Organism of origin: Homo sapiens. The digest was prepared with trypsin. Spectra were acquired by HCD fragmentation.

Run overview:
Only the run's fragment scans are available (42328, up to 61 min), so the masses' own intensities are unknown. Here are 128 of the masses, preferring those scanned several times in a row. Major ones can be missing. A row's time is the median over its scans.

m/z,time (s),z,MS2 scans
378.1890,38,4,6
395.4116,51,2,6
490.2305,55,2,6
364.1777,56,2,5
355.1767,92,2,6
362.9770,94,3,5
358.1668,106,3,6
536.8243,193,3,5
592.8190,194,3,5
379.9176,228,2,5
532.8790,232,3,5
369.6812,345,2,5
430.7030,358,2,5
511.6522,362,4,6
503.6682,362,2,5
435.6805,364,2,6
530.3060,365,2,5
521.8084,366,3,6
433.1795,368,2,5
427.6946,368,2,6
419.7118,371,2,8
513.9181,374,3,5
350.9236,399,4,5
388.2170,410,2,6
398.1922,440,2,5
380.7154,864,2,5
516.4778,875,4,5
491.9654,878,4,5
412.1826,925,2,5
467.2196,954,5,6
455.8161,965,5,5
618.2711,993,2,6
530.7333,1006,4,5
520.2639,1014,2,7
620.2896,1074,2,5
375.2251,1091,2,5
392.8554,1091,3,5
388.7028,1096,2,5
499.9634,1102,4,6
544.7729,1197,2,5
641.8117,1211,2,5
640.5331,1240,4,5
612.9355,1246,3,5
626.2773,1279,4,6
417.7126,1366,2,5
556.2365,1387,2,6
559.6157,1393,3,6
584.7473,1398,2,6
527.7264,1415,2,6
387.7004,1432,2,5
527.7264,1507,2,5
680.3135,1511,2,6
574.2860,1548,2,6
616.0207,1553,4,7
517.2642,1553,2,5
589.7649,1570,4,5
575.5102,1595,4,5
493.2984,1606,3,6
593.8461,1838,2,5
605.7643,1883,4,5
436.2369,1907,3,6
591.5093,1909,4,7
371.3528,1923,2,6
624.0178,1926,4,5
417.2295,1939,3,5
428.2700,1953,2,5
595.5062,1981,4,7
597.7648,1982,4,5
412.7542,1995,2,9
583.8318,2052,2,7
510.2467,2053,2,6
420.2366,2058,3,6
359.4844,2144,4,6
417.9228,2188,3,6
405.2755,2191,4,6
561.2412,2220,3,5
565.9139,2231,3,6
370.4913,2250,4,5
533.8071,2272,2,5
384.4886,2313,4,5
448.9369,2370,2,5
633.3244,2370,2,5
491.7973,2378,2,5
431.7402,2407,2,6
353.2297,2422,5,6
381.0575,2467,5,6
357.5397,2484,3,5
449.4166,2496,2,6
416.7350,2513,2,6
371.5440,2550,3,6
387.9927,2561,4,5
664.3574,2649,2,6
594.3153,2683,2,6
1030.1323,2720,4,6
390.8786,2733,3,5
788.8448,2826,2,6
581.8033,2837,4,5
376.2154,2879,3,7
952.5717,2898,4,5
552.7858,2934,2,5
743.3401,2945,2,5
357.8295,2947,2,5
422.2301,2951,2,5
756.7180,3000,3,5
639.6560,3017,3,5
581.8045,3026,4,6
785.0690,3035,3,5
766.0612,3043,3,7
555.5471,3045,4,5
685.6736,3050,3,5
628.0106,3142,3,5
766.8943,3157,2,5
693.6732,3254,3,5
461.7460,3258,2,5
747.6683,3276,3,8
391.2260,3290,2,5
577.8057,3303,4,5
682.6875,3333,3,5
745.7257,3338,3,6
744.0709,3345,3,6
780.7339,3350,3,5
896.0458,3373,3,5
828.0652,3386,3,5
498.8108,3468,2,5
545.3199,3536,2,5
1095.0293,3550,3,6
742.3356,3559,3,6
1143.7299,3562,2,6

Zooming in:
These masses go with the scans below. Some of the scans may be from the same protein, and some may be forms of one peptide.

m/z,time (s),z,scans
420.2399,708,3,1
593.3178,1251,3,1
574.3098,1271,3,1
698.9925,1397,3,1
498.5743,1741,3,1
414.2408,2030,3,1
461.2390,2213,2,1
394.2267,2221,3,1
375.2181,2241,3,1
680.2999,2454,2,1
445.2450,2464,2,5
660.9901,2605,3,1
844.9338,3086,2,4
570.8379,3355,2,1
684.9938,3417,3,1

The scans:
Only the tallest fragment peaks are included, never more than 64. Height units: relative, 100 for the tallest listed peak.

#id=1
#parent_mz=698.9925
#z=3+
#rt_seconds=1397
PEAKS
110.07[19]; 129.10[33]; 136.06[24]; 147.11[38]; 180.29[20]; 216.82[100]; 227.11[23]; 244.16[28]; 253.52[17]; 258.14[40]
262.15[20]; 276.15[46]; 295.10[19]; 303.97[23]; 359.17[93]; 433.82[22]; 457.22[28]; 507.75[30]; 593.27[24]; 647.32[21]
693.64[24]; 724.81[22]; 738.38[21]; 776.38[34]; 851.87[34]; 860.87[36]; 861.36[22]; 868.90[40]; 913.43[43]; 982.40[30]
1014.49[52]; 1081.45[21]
Shortlist:
* SRN(deam)SFTC(cam)QVTHEGNTVEK | 0.98
Fragment assignments:
  147.11 y(1)
  276.15 y(2)
  776.38 y(7)
  913.43 y(8)
  457.22 y(8) 2+
  1014.49 y(9)
  507.75 y(9) 2+
  868.90 y(15) 2+
  359.17 b(3)
  593.27 b(5)
  982.40 b(8)
  724.81 b(12) 2+
  860.87 b(15) 2+
  129.10 y(1)-H2O
  258.14 y(2)-H2O
  227.11 b(2)-NH3
  851.87 b(15)-H2O 2+
  110.07 immonium H

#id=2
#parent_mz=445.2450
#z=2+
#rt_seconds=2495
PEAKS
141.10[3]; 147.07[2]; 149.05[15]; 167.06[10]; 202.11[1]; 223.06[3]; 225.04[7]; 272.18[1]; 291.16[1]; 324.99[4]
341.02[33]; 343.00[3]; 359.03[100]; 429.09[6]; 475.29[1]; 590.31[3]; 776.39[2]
Shortlist:
* IWDLASGK | 0.90
Fragment assignments:
  291.16 y(3)
  475.29 y(5)
  590.31 y(6)
  776.39 y(7)
  272.18 a(2)

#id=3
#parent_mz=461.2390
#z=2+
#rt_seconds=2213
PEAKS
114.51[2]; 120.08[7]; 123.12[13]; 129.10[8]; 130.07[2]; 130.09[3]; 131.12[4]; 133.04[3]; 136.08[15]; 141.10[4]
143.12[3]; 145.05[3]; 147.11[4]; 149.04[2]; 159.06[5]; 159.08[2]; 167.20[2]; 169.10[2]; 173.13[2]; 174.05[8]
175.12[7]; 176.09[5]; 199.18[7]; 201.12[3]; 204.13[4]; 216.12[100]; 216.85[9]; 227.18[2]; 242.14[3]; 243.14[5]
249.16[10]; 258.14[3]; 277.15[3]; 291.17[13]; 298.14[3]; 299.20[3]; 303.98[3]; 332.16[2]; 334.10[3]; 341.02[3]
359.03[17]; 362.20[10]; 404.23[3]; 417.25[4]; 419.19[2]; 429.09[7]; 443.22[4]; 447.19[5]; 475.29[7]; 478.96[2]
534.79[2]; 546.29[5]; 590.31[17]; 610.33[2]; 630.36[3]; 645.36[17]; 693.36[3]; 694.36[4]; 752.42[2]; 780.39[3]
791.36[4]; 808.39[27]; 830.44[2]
Compared with scan 2, this peptide measures about 31.99 Da heavier. Recurring here: that scan's y(3), y(5) and y(6). Moved by the same mass: scan 2's y(7) to 808.39.
Shortlist:
* IW(diox)DLASGK | 0.90
Fragment assignments:
  147.11 y(1)
  204.13 y(2)
  291.17 y(3)
  362.20 y(4)
  475.29 y(5)
  590.31 y(6)
  808.39 y(7)
  332.16 b(2)
  447.19 b(3)
  129.10 y(1)-H2O
  130.09 y(1)-NH3
  791.36 y(7)-NH3
  419.19 a(3)

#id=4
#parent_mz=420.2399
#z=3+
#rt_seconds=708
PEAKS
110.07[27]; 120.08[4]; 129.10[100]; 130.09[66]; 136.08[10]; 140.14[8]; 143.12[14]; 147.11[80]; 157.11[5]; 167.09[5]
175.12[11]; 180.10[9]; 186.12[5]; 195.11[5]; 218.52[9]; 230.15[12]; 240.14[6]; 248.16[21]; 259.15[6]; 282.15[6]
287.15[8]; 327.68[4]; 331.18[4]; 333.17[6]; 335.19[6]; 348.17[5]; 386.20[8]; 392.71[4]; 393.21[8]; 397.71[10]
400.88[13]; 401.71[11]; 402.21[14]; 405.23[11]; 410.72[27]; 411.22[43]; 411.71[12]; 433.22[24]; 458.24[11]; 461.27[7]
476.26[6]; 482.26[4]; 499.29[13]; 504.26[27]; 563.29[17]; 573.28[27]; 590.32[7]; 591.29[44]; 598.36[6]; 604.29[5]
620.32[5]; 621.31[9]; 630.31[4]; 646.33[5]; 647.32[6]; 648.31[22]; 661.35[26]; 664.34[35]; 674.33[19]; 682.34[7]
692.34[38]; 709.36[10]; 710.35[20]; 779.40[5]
Shortlist:
* KQEIVAEKE(cam)K | 0.40
* KQEIVAEK(cam)EK | 0.35
Fragment assignments under the best match:
  147.11 y(1)
  167.09 y(2) 2+
  461.27 y(3)
  590.32 y(4)
  661.35 y(5)
  331.18 y(5) 2+
  386.20 b(3)
  499.29 b(4)
  598.36 b(5)
  129.10 y(1)-H2O
  130.09 y(1)-NH3
  287.15 y(4)-NH3 2+
  240.14 b(2)-NH3
  482.26 b(4)-NH3

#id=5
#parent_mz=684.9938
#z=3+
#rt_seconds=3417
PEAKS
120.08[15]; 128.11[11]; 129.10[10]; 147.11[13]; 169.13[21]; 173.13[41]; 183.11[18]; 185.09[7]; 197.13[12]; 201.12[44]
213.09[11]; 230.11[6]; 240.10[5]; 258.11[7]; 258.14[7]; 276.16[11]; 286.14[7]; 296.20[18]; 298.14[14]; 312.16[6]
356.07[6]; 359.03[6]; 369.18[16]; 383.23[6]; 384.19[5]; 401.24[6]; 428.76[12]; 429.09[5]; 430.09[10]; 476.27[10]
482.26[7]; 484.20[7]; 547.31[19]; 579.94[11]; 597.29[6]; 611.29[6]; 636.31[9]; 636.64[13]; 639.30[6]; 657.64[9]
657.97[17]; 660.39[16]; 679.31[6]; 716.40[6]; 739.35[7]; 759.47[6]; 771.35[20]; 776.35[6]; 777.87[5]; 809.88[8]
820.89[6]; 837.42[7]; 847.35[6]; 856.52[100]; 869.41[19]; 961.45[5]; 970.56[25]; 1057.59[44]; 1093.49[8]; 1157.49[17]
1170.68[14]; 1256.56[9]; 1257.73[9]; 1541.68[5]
Shortlist:
* VTDPVGDIVSFM(ox)HSFEEK | 0.99
Fragment assignments:
  147.11 y(1)
  276.16 y(2)
  639.30 y(5)
  776.35 y(6)
  1157.49 y(9)
  1256.56 y(10)
  771.35 y(13) 2+
  820.89 y(14) 2+
  869.41 y(15) 2+
  579.94 y(15) 3+
  201.12 b(2)
  129.10 y(1)-H2O
  258.14 y(2)-H2O
  1093.49 y(9)-CH4SO
  739.35 y(13)-CH4SO 2+
  183.11 b(2)-H2O
  298.14 b(3)-H2O
  173.13 a(2)
  679.31 p-NH3 3+
  286.14 internal GDI
  312.16 internal DPV
  369.18 internal DPVG
  482.26 internal PVGDI
  120.08 immonium F

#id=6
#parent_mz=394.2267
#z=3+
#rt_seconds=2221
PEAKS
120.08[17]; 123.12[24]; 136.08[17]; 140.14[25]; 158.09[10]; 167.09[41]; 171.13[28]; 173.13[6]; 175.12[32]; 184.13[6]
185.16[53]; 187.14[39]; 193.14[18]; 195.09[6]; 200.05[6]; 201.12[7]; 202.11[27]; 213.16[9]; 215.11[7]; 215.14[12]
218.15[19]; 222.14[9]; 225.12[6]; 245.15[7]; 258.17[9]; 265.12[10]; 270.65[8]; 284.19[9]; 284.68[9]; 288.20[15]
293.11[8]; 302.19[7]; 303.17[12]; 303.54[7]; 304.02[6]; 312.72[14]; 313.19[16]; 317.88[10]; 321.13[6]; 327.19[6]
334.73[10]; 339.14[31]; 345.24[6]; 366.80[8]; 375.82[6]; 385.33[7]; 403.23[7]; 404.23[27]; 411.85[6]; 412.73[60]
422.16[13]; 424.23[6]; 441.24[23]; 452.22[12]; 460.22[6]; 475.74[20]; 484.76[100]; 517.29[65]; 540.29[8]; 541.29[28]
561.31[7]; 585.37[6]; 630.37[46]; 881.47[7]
Shortlist:
* VISGH(cam)LGWVR | 0.90
Fragment assignments:
  175.12 y(1)
  517.29 y(4)
  630.37 y(5)
  412.73 y(6) 2+
  881.47 y(7)
  441.24 y(7) 2+
  484.76 y(8) 2+
  541.29 y(9) 2+
  213.16 b(2)
  158.09 y(1)-NH3
  185.16 a(2)
  321.13 internal SGH(cam)-H2O
  339.14 internal SGH(cam)
  452.22 internal ISGH(cam)

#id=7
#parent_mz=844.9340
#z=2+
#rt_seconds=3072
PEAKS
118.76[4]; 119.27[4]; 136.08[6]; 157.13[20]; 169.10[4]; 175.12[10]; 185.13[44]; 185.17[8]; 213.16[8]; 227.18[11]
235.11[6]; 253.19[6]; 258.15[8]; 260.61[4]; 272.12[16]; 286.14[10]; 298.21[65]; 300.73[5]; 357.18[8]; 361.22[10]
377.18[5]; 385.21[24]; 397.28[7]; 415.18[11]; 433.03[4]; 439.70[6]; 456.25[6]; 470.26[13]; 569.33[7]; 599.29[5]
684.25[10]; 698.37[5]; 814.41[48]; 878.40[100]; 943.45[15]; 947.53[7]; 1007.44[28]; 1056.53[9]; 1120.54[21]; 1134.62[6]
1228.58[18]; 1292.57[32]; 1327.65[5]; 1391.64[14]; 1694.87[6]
Shortlist:
* AILVD(cam)LEPGTM(ox)DSVR | 0.65
* AILVD(cam)LEP(ox)GTMDSVR | 0.25
Fragment assignments under the best match:
  175.12 y(1)
  361.22 y(3)
  878.40 y(8)
  439.70 y(8) 2+
  1007.44 y(9)
  1120.54 y(10)
  1292.57 y(11)
  1391.64 y(12)
  185.13 b(2)
  298.21 b(3)
  397.28 b(4)
  569.33 b(5)
  814.41 y(8)-CH4SO
  943.45 y(9)-CH4SO
  1056.53 y(10)-CH4SO
  1228.58 y(11)-CH4SO
  1327.65 y(12)-CH4SO
  947.53 b(9)-H2O
  157.13 a(2)
  185.17 internal LV-CO
  213.16 internal LV
  227.18 internal IL
  258.15 internal D(cam)L-CO
  272.12 internal VD(cam)
  286.14 internal D(cam)L
  385.21 internal LVD(cam)
  415.18 internal D(cam)LE

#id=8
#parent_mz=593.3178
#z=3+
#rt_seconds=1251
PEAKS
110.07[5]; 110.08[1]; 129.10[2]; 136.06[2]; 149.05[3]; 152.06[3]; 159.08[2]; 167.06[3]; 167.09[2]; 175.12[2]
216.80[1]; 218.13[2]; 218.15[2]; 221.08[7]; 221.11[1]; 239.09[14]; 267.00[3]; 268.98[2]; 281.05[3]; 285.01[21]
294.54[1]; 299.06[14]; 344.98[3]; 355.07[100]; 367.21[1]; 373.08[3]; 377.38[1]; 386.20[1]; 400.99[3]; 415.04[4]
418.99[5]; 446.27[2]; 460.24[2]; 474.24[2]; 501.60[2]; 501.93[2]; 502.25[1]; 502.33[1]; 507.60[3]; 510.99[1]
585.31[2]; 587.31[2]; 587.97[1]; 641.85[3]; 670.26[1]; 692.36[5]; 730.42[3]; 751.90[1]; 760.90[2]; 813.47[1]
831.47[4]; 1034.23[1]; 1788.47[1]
Shortlist:
* ASVHTLSGH(cam)TNAVATVR | 0.40
Fragment assignments:
  175.12 y(1)
  446.27 y(4)
  730.42 y(7)
  831.47 y(8)
  585.31 y(11) 2+
  641.85 y(12) 2+
  692.36 y(13) 2+
  760.90 y(14) 2+
  507.60 y(14) 3+
  159.08 b(2)
  474.24 b(9) 2+
  813.47 y(8)-H2O
  751.90 y(14)-H2O 2+
  587.31 p-H2O 3+
  110.07 immonium H

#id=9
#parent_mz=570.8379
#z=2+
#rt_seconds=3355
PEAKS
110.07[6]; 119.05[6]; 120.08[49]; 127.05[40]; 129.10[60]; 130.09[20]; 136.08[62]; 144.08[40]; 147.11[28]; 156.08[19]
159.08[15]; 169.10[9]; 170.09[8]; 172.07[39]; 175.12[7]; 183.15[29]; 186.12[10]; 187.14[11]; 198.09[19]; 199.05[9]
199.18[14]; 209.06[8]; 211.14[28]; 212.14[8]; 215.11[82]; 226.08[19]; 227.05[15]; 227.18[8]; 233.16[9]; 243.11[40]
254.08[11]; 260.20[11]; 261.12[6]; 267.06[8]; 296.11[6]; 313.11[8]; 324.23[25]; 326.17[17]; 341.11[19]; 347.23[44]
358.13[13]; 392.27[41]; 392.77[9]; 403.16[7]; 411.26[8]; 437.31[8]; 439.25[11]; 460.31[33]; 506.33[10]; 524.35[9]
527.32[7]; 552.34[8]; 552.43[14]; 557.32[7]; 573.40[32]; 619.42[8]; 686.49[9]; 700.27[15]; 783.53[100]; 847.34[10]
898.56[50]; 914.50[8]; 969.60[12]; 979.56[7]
Shortlist:
* (cam)-NADPILISLK | 0.80
Fragment assignments:
  147.11 y(1)
  260.20 y(2)
  347.23 y(3)
  460.31 y(4)
  573.40 y(5)
  686.49 y(6)
  783.53 y(7)
  392.27 y(7) 2+
  898.56 y(8)
  969.60 y(9)
  172.07 b(1)
  243.11 b(2)
  358.13 b(3)
  129.10 y(1)-H2O
  130.09 y(1)-NH3
  226.08 b(2)-NH3
  341.11 b(3)-NH3
  144.08 a(1)
  215.11 a(2)
  183.15 internal PI-CO
  199.18 internal IL-CO
  211.14 internal PI
  227.18 internal IL
  324.23 internal PIL
  326.17 internal DPI
  437.31 internal PILI
  524.35 internal PILIS

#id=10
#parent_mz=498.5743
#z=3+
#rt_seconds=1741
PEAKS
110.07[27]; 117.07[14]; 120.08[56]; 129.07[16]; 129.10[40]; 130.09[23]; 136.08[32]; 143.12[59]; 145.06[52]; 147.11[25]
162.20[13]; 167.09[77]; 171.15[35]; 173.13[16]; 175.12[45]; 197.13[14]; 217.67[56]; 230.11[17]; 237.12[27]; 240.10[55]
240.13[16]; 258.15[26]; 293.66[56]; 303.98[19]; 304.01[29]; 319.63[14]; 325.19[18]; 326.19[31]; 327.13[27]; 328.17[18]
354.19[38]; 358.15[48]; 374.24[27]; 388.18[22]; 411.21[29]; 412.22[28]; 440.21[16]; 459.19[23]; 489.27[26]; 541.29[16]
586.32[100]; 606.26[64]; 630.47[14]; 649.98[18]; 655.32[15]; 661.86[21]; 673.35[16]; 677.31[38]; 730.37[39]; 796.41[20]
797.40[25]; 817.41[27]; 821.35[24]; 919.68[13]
Shortlist:
* H(cam)YTFASGSPDNIK | 0.65
* (cam)-HYTFASGSPDNIK | 0.10
Fragment assignments under the best match:
  147.11 y(1)
  374.24 y(3)
  489.27 y(4)
  586.32 y(5)
  293.66 y(5) 2+
  673.35 y(6)
  730.37 y(7)
  817.41 y(8)
  358.15 b(2)
  459.19 b(3)
  606.26 b(4)
  677.31 b(5)
  821.35 b(7)
  129.10 y(1)-H2O
  130.09 y(1)-NH3
  328.17 y(6)-H2O 2+
  167.09 a(1)
  117.07 internal SG-CO
  145.06 internal SG
  327.13 internal PDN
  440.21 internal PDNI
  110.07 immonium H
  120.08 immonium F
  136.08 immonium Y

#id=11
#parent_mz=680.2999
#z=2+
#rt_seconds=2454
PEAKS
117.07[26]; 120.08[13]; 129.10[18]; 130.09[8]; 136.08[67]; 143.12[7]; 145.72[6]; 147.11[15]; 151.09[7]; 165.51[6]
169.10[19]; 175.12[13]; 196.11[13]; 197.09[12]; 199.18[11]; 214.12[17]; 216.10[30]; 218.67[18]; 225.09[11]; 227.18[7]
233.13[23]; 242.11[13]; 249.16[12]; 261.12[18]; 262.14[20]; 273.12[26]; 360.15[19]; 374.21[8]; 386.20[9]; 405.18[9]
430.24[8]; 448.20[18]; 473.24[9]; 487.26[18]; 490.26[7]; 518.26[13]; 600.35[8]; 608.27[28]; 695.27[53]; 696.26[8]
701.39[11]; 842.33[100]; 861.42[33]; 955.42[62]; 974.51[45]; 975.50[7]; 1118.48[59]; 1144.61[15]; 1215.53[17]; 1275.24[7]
Shortlist:
* (cam)-SPYLFSC(cam)GEDK | 0.80
Fragment assignments:
  147.11 y(1)
  262.14 y(2)
  448.20 y(4)
  695.27 y(6)
  842.33 y(7)
  955.42 y(8)
  1118.48 y(9)
  1215.53 y(10)
  608.27 y(10) 2+
  242.11 b(2)
  405.18 b(3)
  518.26 b(4)
  129.10 y(1)-H2O
  130.09 y(1)-NH3
  117.07 a(1)
  214.12 a(2)
  233.13 internal PY-CO
  261.12 internal PY
  374.21 internal PYL
  120.08 immonium F
  136.08 immonium Y

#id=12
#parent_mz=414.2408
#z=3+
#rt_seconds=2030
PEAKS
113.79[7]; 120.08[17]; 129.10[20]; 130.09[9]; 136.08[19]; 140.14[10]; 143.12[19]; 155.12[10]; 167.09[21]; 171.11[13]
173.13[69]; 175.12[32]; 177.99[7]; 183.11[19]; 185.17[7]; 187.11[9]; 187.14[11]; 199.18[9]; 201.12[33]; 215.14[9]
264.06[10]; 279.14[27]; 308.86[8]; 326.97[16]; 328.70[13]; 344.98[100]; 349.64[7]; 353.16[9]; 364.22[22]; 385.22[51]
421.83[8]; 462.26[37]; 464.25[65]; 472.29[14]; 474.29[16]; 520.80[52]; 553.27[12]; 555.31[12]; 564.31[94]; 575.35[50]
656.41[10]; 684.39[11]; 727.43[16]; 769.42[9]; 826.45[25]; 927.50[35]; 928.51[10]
Shortlist:
* LSLTGH(cam)ISTVR | 0.90
Fragment assignments:
  175.12 y(1)
  462.26 y(4)
  575.35 y(5)
  769.42 y(6)
  385.22 y(6) 2+
  826.45 y(7)
  927.50 y(8)
  464.25 y(8) 2+
  520.80 y(9) 2+
  564.31 y(10) 2+
  201.12 b(2)
  555.31 y(10)-H2O 2+
  183.11 b(2)-H2O
  173.13 a(2)
  187.14 internal LT-CO
  215.14 internal LT
  353.16 internal TGH(cam)

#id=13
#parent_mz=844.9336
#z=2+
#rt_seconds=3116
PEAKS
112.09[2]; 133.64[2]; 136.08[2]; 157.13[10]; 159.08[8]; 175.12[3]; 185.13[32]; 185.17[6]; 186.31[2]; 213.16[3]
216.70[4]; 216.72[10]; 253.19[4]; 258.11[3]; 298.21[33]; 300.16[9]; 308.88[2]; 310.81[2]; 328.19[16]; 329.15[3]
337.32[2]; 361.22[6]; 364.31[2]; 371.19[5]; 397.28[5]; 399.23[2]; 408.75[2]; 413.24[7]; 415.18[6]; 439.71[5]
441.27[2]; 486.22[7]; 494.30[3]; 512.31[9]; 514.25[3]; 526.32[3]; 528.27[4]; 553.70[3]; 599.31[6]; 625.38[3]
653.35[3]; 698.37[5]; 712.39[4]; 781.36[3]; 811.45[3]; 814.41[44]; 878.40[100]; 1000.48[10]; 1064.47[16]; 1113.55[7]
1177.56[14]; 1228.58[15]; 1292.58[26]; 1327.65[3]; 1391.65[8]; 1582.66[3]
Shortlist:
* AILVDLE(cam)PGTM(ox)DSVR | 0.85
* AILVDLE(cam)P(ox)GTMDSVR | 0.05
Fragment assignments under the best match:
  175.12 y(1)
  361.22 y(3)
  781.36 y(7)
  878.40 y(8)
  439.71 y(8) 2+
  1064.47 y(9)
  1177.56 y(10)
  1292.58 y(11)
  1391.65 y(12)
  185.13 b(2)
  298.21 b(3)
  397.28 b(4)
  512.31 b(5)
  811.45 b(7)
  814.41 y(8)-CH4SO
  1113.55 y(10)-CH4SO
  1228.58 y(11)-CH4SO
  1327.65 y(12)-CH4SO
  494.30 b(5)-H2O
  157.13 a(2)
  159.08 internal GT
  185.17 internal LV-CO
  213.16 internal LV
  300.16 internal LE(cam)
  328.19 internal LVD
  415.18 internal DLE(cam)
  441.27 internal ILVD
  514.25 internal VDLE(cam)
  112.09 immonium R-NH3

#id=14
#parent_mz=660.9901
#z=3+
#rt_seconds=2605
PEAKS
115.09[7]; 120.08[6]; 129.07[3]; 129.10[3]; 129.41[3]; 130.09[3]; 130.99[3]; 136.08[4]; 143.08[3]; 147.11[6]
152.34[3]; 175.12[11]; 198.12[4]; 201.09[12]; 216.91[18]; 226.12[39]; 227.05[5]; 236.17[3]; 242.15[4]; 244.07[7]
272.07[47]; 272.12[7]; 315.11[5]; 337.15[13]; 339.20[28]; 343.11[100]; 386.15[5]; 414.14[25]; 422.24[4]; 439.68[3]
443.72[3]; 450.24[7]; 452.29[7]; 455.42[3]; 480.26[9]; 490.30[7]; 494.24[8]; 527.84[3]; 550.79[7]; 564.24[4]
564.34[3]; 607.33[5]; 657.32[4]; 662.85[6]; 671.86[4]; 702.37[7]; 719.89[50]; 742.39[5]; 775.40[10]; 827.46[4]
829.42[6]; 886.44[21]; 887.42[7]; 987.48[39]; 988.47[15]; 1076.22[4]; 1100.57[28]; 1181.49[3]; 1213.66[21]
Shortlist:
* C(cam)Q(-nh3)AAEPQIITGSHDTTIR | 0.75
Fragment assignments:
  175.12 y(1)
  490.30 y(4)
  742.39 y(6)
  829.42 y(7)
  886.44 y(8)
  443.72 y(8) 2+
  987.48 y(9)
  494.24 y(9) 2+
  1100.57 y(10)
  550.79 y(10) 2+
  1213.66 y(11)
  607.33 y(11) 2+
  719.89 y(13) 2+
  272.07 b(2)
  343.11 b(3)
  414.14 b(4)
  662.85 y(12)-NH3 2+
  775.40 y(14)-H2O 2+
  244.07 a(2)
  315.11 a(3)
  386.15 a(4)
  115.09 internal AA-CO
  143.08 internal AA
  198.12 internal PQ-CO
  201.09 internal AE
  226.12 internal PQ
  242.15 internal QI
  339.20 internal PQI
  452.29 internal PQII

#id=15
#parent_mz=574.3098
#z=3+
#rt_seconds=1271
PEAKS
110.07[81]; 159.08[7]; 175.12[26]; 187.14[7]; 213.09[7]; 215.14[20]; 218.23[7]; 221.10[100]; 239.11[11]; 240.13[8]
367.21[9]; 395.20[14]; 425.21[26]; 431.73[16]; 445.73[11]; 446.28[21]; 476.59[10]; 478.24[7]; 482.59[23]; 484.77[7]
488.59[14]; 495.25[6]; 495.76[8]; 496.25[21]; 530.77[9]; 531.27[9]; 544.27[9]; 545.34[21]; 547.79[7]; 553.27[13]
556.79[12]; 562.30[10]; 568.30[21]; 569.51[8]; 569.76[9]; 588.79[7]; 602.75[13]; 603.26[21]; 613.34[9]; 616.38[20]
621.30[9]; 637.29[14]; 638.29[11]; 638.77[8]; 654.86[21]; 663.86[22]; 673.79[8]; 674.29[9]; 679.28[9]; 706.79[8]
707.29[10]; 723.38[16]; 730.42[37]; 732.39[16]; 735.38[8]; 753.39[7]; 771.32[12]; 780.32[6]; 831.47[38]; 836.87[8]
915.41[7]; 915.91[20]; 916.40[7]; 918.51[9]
Shortlist:
* ASVHTLSGHTNAVATVR | 0.99
Fragment assignments:
  175.12 y(1)
  446.28 y(4)
  545.34 y(5)
  616.38 y(6)
  730.42 y(7)
  831.47 y(8)
  484.77 y(9) 2+
  556.79 y(11) 2+
  613.34 y(12) 2+
  663.86 y(13) 2+
  732.39 y(14) 2+
  488.59 y(14) 3+
  159.08 b(2)
  395.20 b(4)
  496.25 b(5)
  753.39 b(8)
  445.73 b(9) 2+
  553.27 b(11) 2+
  588.79 b(12) 2+
  547.79 y(11)-H2O 2+
  654.86 y(13)-H2O 2+
  723.38 y(14)-H2O 2+
  240.13 b(3)-H2O
  478.24 b(5)-H2O
  735.38 b(8)-H2O
  544.27 b(11)-H2O 2+
  367.21 a(4)
  568.30 p-H2O 3+
  187.14 internal TL-CO
  215.14 internal TL
  221.10 internal HT-H2O
  239.11 internal HT
  425.21 internal SVHT
  110.07 immonium H

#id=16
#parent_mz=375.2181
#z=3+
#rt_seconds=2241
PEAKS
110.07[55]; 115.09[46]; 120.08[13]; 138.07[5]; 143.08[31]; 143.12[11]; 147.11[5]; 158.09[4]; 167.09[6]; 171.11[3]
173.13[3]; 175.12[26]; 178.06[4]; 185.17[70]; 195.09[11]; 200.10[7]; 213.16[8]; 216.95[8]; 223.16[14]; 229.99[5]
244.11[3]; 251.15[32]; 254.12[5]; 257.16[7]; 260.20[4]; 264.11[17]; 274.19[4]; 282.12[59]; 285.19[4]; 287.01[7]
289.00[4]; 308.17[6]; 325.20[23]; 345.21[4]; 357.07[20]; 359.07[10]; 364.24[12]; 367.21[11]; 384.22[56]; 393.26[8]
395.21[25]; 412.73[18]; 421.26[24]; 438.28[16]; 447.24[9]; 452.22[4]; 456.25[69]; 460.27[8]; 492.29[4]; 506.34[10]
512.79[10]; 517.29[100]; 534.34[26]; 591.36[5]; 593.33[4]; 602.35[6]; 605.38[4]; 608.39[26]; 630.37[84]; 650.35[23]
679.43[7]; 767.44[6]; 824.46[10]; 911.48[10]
Compared with scan 6, this peptide measures about 57.03 Da lighter. Shared peaks include that scan's b(2), y(1), y(4) and y(5). Moved by the same mass, divided by the ion's charge: scan 6's y(6) 2+ to 384.22, y(7) to 824.46, y(7) 2+ to 412.73, y(8) 2+ to 456.25, y(9) 2+ to 512.79.
Shortlist:
* VISGHLGWVR | 0.99
Fragment assignments:
  175.12 y(1)
  274.19 y(2)
  460.27 y(3)
  517.29 y(4)
  630.37 y(5)
  767.44 y(6)
  384.22 y(6) 2+
  824.46 y(7)
  412.73 y(7) 2+
  911.48 y(8)
  456.25 y(8) 2+
  512.79 y(9) 2+
  213.16 b(2)
  158.09 y(1)-NH3
  257.16 y(2)-NH3
  447.24 y(8)-H2O 2+
  185.17 a(2)
  143.12 internal LG-CO
  167.09 internal GH-CO
  171.11 internal LG
  195.09 internal GH
  223.16 internal HL-CO
  244.11 internal GW
  251.15 internal HL
  264.11 internal SGH-H2O
  282.12 internal SGH
  308.17 internal GHL
  395.21 internal ISGH
  110.07 immonium H

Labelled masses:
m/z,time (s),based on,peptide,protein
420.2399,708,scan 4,KQEIVAEKE(cam)K (only a guess),"CORO1C, if the peptide is right"
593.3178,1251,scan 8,ASVHTLSGH(cam)TNAVATVR (only a guess),"PLRG1, if the peptide is right"
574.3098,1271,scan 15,ASVHTLSGHTNAVATVR,PLRG1
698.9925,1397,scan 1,SRN(deam)SFTC(cam)QVTHEGNTVEK,-
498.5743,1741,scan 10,H(cam)YTFASGSPDNIK (uncertain),"PLRG1, if the peptide is right"
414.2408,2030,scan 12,LSLTGH(cam)ISTVR,PLRG1
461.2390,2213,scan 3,IW(diox)DLASGK,PLRG1
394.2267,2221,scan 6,VISGH(cam)LGWVR,PLRG1
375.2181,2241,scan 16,VISGHLGWVR,PLRG1
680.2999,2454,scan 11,(cam)-SPYLFSC(cam)GEDK (uncertain),"PLRG1, if the peptide is right"
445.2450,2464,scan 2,IWDLASGK,PLRG1
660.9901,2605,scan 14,C(cam)Q(-nh3)AAEPQIITGSHDTTIR (uncertain),"PLRG1, if the peptide is right"
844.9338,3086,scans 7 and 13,AILVDLE(cam)PGTM(ox)DSVR (site uncertain),TUBB (or a close relative)
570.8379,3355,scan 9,(cam)-NADPILISLK (uncertain),"CORO1C, if the peptide is right"
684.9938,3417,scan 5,VTDPVGDIVSFM(ox)HSFEEK,FAF2

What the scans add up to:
- Scans 2, 3, 6, 12, 15 and 16: 4 peptides of Pleiotropic regulator 1 (PLRG1, O43660). These scans cover residues 199-208, 230-237, 240-250 and 321-337 of its 514 residues. Scans 8, 10, 11 and 14 may belong here too.